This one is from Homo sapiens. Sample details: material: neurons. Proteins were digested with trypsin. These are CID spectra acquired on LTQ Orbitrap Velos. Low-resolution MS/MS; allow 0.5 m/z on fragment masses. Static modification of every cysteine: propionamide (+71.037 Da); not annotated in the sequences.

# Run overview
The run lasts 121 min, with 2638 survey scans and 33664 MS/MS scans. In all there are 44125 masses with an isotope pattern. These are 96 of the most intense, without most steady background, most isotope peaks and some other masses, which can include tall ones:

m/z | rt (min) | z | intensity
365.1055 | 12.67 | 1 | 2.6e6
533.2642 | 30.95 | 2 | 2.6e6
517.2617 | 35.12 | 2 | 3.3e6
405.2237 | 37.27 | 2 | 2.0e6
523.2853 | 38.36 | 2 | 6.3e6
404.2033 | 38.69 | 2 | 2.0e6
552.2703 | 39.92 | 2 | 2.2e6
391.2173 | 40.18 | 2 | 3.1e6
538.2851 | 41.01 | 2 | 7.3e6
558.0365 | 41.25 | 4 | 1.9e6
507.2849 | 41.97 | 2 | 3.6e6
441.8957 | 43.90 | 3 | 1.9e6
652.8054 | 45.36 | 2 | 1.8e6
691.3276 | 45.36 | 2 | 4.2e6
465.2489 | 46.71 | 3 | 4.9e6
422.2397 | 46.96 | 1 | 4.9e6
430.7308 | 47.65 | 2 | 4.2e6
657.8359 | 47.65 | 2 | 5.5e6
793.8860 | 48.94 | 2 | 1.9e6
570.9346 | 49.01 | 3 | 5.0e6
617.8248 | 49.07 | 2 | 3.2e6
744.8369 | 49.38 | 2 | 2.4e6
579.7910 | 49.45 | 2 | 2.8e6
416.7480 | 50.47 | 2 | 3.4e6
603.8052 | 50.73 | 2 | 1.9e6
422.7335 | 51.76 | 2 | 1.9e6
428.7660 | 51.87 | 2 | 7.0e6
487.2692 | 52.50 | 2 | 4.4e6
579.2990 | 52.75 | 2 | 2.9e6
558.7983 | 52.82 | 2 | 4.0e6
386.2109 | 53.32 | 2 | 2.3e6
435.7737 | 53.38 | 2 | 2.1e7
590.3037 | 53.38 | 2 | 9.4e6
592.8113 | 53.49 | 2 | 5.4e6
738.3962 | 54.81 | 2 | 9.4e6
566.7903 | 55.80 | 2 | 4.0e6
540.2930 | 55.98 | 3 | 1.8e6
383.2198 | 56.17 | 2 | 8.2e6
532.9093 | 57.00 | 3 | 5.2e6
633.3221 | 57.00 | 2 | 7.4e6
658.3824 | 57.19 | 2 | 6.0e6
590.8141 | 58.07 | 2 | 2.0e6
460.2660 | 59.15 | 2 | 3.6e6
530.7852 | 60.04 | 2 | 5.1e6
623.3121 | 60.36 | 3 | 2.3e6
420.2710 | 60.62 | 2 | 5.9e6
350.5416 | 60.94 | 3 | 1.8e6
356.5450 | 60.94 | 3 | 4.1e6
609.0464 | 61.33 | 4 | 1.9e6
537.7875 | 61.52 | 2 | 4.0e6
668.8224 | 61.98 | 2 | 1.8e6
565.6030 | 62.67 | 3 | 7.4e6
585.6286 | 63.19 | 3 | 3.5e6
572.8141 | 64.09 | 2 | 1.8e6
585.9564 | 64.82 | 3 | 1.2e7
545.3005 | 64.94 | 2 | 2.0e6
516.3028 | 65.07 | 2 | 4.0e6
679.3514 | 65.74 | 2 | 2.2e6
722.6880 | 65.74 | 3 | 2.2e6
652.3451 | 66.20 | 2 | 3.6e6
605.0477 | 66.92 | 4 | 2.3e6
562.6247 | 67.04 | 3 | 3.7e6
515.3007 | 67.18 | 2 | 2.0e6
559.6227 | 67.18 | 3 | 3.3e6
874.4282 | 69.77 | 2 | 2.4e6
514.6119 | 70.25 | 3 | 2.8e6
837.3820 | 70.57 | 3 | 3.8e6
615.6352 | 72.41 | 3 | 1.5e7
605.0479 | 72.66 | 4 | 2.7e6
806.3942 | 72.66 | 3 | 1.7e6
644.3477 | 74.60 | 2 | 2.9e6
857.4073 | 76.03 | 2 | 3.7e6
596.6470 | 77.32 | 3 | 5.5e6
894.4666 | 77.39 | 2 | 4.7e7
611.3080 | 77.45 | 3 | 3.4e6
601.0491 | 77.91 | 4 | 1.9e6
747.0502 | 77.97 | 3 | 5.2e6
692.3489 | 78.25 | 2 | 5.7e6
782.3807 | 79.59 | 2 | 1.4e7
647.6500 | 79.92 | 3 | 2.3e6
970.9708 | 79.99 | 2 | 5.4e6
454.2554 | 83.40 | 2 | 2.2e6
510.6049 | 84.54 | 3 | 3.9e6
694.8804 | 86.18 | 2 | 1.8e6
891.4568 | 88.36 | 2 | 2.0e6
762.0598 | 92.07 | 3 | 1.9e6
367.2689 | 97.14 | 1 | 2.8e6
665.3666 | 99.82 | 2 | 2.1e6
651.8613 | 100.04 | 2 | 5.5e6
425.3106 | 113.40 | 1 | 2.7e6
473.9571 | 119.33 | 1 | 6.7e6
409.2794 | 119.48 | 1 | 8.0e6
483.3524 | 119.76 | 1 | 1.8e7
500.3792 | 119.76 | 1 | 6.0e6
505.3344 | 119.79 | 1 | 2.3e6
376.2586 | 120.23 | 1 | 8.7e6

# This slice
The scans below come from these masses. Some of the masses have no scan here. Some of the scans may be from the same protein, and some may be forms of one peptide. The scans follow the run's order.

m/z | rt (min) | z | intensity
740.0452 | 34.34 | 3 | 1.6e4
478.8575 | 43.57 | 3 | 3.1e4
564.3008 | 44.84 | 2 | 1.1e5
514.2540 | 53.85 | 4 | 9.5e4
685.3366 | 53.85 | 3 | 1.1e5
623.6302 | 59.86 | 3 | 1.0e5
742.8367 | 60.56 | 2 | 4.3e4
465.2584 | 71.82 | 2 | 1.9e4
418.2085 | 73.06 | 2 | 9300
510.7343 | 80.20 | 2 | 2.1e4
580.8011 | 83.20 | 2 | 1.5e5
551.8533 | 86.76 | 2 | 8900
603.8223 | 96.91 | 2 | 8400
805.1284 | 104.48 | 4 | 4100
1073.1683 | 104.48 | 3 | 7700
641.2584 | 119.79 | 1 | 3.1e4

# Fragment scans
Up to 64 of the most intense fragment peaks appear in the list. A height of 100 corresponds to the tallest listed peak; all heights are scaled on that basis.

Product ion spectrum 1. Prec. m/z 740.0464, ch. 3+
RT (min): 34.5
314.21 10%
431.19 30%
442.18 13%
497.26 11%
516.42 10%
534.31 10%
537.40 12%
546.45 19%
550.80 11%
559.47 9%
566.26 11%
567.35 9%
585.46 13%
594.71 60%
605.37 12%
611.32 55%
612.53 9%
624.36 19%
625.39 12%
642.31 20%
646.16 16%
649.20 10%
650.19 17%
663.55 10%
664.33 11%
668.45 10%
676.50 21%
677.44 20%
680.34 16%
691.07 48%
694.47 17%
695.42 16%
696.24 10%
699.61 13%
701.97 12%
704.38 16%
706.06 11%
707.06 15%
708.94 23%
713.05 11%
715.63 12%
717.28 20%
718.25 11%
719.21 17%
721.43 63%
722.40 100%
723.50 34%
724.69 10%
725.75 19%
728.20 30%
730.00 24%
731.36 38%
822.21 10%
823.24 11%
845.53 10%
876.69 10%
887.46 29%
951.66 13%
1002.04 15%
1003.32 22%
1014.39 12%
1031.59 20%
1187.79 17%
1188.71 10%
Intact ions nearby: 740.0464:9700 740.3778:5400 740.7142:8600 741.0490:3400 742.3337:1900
Proposed sequence: TNTEEKNTLPSKETIQQEK
Match probability: 0.90
Peak annotations: {"y10^2": 594.71, "b9": 1031.59, "y10": 1187.79, "y17^2": 1002.04, "y16^2": 951.66, "y10 iso1": 1188.71, "b12-H2O^2": 663.55, "b9^2": 516.42}

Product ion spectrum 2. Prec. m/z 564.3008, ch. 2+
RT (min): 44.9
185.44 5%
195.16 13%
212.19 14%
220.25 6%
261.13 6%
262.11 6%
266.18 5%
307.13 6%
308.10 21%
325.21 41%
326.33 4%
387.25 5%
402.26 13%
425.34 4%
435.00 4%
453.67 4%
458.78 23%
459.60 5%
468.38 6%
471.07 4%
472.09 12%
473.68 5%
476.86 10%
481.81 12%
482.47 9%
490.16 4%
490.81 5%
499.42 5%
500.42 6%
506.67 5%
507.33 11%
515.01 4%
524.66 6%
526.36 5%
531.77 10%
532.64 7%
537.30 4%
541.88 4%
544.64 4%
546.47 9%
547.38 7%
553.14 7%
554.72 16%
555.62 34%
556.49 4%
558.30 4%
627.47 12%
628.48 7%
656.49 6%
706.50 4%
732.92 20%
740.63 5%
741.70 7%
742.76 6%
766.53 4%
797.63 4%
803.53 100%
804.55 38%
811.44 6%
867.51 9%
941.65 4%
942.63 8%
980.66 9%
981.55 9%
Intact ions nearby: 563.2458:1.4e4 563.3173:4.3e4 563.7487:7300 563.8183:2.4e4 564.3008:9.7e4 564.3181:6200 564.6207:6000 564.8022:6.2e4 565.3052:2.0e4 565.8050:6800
Proposed sequence: NPLPSKETIE
Match probability: 0.98
Peak annotations: {"y7": 803.53, "b3": 325.21, "y7 iso1": 804.55, "prec-H2O^2": 555.62, "y8^2": 458.78, "b3-NH3": 308.10, "b2": 212.19, "y7^2": 402.26, "b2-NH3": 195.16, "y9^2": 507.33, "b8": 867.51, "b9": 980.66, "y2": 261.13, "b7": 766.53, "y6": 706.50}

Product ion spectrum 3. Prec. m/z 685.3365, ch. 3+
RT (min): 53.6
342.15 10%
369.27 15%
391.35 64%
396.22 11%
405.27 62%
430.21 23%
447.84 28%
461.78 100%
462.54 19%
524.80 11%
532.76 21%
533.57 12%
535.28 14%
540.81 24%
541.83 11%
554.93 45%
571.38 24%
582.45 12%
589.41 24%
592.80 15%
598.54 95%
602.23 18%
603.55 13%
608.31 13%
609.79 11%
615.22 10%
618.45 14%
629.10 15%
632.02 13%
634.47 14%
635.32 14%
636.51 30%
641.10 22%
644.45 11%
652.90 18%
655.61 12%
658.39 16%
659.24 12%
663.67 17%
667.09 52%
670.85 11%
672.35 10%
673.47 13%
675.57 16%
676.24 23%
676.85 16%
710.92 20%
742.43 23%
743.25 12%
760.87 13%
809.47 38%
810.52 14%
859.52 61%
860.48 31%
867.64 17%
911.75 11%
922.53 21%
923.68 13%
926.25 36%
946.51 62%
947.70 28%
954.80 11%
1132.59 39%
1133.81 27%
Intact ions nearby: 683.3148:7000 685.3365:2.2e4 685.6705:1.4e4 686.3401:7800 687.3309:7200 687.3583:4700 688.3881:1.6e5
Proposed sequence: IDRGETHLWSPQVSEDGK
Match probability: 0.99
Peak annotations: {"b8^2 or y12^3": 461.78, "b10^2": 598.54, "b7^2": 405.27, "y9": 946.51, "y8": 859.52, "b9^2": 554.93, "y10": 1132.59, "b7": 809.47, "b16^2": 926.25, "y8 iso1": 860.48, "y9 iso1": 947.70, "b5": 571.38, "y13^2": 742.43, "y4-H2O or y8^2": 430.21, "b8": 922.53, "b12^2": 710.92, "y6": 634.47, "b7 iso1": 810.52, "y5": 535.28, "b8 iso1": 923.68, "b17^2": 954.80, "b6": 672.35}

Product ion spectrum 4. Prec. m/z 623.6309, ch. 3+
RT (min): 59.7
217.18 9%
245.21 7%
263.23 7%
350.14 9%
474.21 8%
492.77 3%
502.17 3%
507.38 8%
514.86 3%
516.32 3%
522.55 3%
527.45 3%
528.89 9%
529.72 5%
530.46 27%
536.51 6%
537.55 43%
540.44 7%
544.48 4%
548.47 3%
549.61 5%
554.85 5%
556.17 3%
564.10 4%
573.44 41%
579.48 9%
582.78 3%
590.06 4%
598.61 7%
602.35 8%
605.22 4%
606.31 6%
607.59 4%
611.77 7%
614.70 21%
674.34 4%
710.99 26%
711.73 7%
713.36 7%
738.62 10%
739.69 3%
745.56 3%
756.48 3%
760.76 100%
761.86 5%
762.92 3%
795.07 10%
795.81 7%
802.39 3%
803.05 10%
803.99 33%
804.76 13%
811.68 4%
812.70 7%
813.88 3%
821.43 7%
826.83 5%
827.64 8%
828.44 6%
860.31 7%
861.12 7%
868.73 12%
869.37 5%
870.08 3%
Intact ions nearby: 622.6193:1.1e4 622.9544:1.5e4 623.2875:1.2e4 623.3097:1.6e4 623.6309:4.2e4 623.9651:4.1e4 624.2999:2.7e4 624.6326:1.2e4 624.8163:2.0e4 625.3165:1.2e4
Compared with scan 3, the neutral mass is about 185.12 Da lighter. Recurring here: that scan's b12^2. Shifted by that mass: that scan's y5 to 350.14 (y3 here), y8 to 674.34 (y6 here).
Proposed sequence: IDRGETHLWSPQVSED
Match probability: 0.75
Peak annotations: {"b13^2": 760.76, "b14^2": 803.99, "b12^2": 710.99, "b15^2": 868.73, "b14-H2O^2": 795.07, "b15^3": 579.48, "y3": 350.14, "b13^3": 507.38, "y2": 263.23, "y6": 674.34}

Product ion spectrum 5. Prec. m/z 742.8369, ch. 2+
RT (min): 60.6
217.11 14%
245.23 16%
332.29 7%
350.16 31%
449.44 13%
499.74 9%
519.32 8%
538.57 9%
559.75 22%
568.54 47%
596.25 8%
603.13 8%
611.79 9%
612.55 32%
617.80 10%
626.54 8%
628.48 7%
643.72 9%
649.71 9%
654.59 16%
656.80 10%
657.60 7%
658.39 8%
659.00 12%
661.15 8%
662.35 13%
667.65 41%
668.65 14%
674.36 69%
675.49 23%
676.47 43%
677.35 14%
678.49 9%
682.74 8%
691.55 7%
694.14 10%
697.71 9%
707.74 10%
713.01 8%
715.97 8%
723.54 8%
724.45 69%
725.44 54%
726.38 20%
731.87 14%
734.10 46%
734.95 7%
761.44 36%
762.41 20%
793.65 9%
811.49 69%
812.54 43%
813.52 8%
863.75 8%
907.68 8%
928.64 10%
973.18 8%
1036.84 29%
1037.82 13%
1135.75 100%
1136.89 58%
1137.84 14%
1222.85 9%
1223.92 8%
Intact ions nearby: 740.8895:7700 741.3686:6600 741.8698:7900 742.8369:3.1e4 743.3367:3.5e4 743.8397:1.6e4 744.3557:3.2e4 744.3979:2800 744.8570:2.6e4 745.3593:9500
Proposed sequence: GETHLWSPQVSED
Match probability: 0.99
Peak annotations: {"b10": 1135.75, "y6": 674.36, "b7": 811.49, "b6": 724.45, "b10 iso1": 1136.89, "b10^2": 568.54, "prec-H2O^2": 734.10, "b12^2": 676.47, "b7 iso1": 812.54, "y7": 761.44, "y3": 350.16, "y6 iso1": 675.49, "y7 iso1": 762.41, "y2-H2O": 245.23, "y3-H2O": 332.29}

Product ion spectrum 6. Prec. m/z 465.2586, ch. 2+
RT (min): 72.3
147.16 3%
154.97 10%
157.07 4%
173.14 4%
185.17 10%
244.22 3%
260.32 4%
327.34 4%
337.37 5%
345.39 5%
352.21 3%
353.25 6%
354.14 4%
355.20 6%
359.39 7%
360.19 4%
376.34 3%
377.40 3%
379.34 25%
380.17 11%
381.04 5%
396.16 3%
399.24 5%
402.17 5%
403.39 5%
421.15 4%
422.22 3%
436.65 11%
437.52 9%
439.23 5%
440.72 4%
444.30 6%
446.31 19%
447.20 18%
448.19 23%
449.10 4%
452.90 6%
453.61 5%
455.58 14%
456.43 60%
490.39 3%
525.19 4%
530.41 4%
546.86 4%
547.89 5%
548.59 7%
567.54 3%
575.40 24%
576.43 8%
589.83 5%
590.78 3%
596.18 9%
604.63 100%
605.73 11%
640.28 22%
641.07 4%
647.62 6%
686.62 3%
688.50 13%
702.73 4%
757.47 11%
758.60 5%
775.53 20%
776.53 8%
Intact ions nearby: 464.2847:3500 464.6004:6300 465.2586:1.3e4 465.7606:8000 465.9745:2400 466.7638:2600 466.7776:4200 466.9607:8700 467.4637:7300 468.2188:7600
Proposed sequence: GPSLEWLK
Match probability: 0.99
Peak annotations: {"prec-H2O^2": 456.43, "y6-H2O^2": 379.34, "y4": 575.40, "y6": 775.53, "y3": 446.31, "y5": 688.50, "y6-H2O": 757.47, "y6 iso1": 776.53, "y4 iso1": 576.43, "b4": 355.20, "y6-H2O iso1": 758.60, "y2": 260.32, "y1": 147.16}

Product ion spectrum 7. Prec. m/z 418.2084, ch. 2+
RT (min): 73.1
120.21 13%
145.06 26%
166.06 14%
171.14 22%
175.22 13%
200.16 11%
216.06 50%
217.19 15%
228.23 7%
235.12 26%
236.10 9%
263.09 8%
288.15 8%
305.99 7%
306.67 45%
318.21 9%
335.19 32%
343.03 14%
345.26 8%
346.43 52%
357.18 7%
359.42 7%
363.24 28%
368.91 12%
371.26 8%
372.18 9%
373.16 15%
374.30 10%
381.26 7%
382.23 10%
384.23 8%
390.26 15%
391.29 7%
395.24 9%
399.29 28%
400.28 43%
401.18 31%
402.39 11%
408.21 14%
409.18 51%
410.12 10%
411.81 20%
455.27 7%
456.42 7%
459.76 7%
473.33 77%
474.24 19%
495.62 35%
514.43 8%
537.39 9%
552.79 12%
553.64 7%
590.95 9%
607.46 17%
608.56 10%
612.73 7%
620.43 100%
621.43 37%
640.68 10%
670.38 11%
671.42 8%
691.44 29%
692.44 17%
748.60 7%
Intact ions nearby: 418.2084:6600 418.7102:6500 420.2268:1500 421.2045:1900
Proposed sequence: SGAFGHLF
Match probability: 0.95
Peak annotations: {"y5": 620.43, "y4": 473.33, "y6^2": 346.43, "prec-H2O^2": 409.18, "b3": 216.06, "y5 iso1": 621.43, "y6": 691.44, "b4": 363.24, "b2": 145.06, "y4 iso1": 474.24, "y6 iso1": 692.44, "y1": 166.06, "Imm-F": 120.21, "b7": 670.38, "b4-H2O": 345.26, "y4-H2O": 455.27}

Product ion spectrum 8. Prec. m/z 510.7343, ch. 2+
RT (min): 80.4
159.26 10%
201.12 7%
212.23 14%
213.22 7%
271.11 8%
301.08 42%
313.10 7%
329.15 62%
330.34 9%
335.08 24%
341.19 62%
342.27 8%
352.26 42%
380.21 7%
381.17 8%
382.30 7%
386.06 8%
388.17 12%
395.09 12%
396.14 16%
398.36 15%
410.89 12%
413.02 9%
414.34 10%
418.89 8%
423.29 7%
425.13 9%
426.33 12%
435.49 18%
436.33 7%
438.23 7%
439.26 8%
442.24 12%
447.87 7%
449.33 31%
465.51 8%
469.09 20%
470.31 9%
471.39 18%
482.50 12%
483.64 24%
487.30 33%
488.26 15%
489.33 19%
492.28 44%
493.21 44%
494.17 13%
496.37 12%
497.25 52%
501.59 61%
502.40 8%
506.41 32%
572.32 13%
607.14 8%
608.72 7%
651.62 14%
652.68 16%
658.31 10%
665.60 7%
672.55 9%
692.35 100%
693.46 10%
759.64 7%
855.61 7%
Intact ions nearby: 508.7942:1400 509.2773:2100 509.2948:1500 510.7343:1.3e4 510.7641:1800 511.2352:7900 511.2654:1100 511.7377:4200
Proposed sequence: ATGVWGPWM[+15.9949]
Match probability: 0.99
Peak annotations: {"y5": 692.35, "b4": 329.15, "prec-H2O^2": 501.59, "b5-H2O": 497.25, "y2": 352.26, "y4": 506.41, "y3": 449.33, "b3-H2O": 212.23, "b6": 572.32, "y5 iso1": 693.46, "Imm-W": 159.26, "b8": 855.61}

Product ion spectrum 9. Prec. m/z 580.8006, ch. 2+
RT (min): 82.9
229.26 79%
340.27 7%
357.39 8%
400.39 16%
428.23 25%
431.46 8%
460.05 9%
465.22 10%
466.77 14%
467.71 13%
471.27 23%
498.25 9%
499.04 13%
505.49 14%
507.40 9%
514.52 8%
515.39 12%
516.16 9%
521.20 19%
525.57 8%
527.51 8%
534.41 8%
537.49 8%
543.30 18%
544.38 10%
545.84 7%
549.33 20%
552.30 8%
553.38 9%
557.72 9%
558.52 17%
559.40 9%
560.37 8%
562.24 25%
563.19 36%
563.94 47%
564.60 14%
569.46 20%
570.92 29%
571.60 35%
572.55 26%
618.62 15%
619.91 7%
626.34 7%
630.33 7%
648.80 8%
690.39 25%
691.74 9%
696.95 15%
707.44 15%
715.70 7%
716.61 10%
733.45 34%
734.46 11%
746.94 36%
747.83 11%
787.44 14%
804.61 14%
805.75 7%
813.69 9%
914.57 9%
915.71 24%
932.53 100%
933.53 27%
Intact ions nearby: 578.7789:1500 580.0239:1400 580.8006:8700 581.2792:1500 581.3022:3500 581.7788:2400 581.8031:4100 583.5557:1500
Proposed sequence: LSGGIDFNQPL
Match probability: 0.99
Peak annotations: {"b9": 932.53, "y2": 229.26, "prec-H2O^2": 571.60, "y6": 733.45, "b9 iso1": 933.53, "b5": 428.23, "b7": 690.39, "y4": 471.27, "b6": 543.30, "b8": 804.61, "b8-NH3": 787.44, "y6 iso1": 734.46, "b9-H2O": 914.57, "y3": 357.39, "y3-NH3": 340.27, "b8 iso1": 805.75}

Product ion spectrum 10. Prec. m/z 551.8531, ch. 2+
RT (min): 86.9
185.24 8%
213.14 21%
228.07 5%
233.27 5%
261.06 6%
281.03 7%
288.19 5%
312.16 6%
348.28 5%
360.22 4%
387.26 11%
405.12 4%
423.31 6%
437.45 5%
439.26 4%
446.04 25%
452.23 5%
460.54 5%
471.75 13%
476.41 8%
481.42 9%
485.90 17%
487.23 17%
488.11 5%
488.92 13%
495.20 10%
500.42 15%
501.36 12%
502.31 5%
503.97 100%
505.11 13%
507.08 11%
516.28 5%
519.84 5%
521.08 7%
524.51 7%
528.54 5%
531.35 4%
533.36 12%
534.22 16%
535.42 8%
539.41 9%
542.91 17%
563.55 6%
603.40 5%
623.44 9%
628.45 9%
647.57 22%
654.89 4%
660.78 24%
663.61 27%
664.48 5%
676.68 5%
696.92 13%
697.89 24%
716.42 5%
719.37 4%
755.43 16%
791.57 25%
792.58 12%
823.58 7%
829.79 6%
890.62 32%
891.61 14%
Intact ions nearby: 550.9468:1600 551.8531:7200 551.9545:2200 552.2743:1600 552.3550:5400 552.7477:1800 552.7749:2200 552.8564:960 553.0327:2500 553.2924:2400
Proposed sequence: VLVQYLVLR
Match probability: 0.99
Peak annotations: {"y7": 890.62, "y5": 663.61, "y7^2": 446.04, "y6": 791.57, "b2": 213.14, "prec-H2O^2": 542.91, "y4": 500.42, "y7 iso1": 891.61, "y6 iso1": 792.58, "y3": 387.26, "a2": 185.24, "b4-NH3": 423.31, "b3": 312.16, "y5 iso1": 664.48, "b5": 603.40, "y2": 288.19, "b6": 716.42}

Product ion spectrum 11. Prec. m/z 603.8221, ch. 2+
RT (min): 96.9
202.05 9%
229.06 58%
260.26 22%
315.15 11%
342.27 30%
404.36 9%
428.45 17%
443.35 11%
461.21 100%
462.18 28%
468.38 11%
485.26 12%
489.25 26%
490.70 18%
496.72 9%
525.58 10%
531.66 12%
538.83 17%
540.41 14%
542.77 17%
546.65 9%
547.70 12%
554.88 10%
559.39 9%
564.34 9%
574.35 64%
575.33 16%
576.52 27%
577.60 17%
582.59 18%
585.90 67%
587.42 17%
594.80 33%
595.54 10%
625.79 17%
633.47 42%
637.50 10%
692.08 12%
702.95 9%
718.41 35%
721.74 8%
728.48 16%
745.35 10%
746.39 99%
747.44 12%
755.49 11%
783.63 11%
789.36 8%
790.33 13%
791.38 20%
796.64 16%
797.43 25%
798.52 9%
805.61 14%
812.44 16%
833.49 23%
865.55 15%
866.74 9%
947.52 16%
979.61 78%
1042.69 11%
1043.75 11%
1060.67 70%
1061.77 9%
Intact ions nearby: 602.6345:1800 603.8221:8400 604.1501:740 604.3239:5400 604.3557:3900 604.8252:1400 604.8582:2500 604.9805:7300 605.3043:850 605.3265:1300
Proposed sequence: LLDFGSLSNLQ
Match probability: 0.99
Peak annotations: {"y4": 461.21, "b7": 746.39, "b10": 1060.67, "y5": 574.35, "b6": 633.47, "y7": 718.41, "prec-H2O^2": 594.80, "b3": 342.27, "y4 iso1": 462.18, "b4": 489.25, "b8": 833.49, "y2": 260.26, "b7-H2O": 728.48, "b9": 947.52, "y5 iso1": 575.33, "y8": 865.55, "b7 iso1": 747.44, "y4-H2O": 443.35, "b10-H2O": 1042.69, "y8 iso1": 866.74, "b10 iso1": 1061.77}

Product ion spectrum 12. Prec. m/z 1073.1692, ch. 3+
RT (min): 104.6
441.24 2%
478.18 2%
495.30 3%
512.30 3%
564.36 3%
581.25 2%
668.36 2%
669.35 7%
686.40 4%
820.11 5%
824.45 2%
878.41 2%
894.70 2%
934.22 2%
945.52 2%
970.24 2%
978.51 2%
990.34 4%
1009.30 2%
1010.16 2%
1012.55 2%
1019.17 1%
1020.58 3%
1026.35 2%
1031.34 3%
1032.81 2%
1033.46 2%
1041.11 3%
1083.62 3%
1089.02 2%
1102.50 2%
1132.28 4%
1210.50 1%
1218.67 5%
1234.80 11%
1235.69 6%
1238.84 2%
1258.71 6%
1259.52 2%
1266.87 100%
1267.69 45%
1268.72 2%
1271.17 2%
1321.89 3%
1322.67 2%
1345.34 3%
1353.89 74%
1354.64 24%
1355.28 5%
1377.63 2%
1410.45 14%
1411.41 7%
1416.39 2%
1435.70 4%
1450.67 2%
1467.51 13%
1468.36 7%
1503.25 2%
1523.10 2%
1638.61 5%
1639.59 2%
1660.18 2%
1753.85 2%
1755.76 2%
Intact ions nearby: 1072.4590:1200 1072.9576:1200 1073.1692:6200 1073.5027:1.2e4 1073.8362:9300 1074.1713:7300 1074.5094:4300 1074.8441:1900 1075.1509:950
Proposed sequence: AAAANLCPGDVILAIDGFGTESM[+15.9949]THADAQDR
Match probability: 0.90
Peak annotations: {"y24^2": 1266.87, "y25^2": 1353.89, "y26^2": 1410.45, "y27^2": 1467.51, "b7-NH3": 669.35, "y15": 1638.61, "y15^2": 820.11, "y21^2": 1132.28, "b7": 686.40, "b6": 512.30, "b6-NH3": 495.30, "y17^2": 934.22, "y15 iso1": 1639.59}

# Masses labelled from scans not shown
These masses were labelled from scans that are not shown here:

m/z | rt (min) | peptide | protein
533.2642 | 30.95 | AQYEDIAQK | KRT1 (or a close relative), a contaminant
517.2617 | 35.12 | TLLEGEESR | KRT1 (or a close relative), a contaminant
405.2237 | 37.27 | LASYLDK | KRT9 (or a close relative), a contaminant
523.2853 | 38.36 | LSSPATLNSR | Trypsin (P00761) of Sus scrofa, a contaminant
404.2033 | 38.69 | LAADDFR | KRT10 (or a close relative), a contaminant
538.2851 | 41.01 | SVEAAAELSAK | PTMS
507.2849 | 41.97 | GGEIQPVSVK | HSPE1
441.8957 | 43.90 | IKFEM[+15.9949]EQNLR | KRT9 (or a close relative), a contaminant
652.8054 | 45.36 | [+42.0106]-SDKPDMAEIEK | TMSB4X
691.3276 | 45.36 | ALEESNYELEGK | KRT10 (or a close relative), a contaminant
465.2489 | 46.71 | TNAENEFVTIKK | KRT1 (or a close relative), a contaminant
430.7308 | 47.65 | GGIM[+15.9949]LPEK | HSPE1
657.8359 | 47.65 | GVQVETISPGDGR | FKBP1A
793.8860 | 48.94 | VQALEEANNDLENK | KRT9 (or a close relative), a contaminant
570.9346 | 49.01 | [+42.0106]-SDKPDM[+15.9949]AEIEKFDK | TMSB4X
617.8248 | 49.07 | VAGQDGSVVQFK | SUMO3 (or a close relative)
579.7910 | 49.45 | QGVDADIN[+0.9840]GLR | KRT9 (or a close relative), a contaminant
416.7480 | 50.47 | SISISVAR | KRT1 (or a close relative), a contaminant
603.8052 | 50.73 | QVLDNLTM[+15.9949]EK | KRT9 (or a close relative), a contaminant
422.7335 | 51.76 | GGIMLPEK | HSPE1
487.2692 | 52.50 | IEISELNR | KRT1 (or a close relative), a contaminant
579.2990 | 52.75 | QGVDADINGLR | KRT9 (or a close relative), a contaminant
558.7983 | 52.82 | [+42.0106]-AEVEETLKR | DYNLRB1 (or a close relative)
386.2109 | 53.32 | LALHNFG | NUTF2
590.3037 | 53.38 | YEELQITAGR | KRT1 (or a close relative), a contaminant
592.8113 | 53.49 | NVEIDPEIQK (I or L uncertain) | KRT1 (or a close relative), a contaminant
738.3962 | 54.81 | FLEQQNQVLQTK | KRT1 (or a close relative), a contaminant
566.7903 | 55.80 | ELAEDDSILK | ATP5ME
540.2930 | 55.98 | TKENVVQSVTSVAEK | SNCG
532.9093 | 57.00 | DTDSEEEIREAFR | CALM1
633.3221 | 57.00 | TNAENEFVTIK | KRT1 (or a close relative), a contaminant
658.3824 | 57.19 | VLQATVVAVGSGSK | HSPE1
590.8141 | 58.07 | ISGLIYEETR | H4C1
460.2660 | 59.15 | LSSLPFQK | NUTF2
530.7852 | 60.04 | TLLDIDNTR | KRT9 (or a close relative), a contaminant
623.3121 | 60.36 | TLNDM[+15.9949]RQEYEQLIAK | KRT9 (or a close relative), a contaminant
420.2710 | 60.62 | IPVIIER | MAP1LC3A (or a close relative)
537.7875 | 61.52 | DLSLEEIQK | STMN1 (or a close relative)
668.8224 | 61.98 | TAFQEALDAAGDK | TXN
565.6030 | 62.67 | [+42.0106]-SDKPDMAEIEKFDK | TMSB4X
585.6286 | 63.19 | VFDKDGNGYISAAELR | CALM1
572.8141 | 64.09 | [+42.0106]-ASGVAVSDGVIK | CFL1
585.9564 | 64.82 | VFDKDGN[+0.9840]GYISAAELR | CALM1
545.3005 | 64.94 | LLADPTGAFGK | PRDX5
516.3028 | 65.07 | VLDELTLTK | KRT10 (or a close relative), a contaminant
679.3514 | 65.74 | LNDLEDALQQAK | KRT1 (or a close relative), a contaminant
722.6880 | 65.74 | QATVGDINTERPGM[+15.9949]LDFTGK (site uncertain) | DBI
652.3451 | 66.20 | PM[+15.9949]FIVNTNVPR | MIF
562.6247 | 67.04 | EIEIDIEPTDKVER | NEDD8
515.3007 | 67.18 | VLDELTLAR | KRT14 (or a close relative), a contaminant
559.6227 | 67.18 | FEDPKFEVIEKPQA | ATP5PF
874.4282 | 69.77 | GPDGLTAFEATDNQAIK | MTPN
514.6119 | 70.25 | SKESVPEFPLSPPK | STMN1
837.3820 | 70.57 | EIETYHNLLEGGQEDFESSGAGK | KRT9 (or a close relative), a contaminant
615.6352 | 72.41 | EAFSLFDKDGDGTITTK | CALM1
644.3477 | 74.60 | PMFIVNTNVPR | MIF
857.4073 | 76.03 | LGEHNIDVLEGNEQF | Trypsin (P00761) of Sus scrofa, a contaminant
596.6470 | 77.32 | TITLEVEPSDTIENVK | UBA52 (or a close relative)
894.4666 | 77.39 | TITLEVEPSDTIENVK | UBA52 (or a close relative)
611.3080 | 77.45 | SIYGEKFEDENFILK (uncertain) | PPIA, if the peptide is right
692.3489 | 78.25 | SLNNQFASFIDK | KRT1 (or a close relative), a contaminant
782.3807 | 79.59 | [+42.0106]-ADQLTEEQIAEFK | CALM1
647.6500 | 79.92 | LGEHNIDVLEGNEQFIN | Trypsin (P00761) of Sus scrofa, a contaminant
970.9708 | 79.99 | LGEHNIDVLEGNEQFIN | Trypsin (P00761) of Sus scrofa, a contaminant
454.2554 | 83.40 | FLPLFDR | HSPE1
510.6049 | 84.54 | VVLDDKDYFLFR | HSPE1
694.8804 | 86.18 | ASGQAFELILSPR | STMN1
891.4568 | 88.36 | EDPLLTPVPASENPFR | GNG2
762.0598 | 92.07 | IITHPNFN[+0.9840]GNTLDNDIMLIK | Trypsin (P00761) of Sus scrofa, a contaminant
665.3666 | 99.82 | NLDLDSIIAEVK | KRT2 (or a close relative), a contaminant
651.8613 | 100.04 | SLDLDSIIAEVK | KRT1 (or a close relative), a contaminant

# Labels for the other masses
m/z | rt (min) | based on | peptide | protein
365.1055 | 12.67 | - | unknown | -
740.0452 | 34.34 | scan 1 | TNTEEKNTLPSKETIQQEK | TMSB15A
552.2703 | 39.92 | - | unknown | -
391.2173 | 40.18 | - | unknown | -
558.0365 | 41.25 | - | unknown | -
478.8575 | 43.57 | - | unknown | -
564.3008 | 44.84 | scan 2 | NPLPSKETIE | TMSB4X
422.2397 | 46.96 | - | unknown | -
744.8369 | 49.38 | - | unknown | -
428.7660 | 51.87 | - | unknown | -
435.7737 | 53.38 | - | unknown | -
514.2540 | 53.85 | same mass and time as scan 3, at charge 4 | IDRGETHLWSPQVSEDGK | PDLIM3
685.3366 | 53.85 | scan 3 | IDRGETHLWSPQVSEDGK | PDLIM3
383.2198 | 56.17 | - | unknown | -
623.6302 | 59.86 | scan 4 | IDRGETHLWSPQVSED (uncertain) | PDLIM3, if the peptide is right
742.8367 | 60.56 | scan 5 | GETHLWSPQVSED | PDLIM3
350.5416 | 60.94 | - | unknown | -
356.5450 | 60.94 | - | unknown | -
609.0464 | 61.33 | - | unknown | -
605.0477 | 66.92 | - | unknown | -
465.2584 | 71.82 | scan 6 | GPSLEWLK | NDUFA3
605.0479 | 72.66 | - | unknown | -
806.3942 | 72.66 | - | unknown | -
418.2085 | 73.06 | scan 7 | SGAFGHLF | TUBB3
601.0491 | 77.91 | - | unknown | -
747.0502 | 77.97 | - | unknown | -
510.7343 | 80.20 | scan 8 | ATGVWGPWM[+15.9949] | ARSB
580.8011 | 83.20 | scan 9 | LSGGIDFNQPL | PDLIM3
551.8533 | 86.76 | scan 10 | VLVQYLVLR | PTRHD1
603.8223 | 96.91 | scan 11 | LLDFGSLSNLQ | RPS17
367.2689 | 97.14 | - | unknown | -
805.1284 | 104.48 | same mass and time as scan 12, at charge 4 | AAAANLCPGDVILAIDGFGTESM[+15.9949]THADAQDR | PDLIM3
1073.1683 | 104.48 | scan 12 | AAAANLCPGDVILAIDGFGTESM[+15.9949]THADAQDR | PDLIM3
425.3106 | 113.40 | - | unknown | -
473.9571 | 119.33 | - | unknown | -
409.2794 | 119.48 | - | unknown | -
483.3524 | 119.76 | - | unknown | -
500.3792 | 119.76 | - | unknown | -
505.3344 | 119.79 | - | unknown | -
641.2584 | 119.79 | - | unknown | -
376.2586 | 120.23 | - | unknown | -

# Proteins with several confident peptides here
- Scans 3, 5, 9 and 12: 4 peptides of PDZ and LIM domain protein 3 (PDLIM3, Q53GG5). These scans cover residues 17-27, 38-68 and 80-97 of its 364 residues. Scan 4 may belong here too.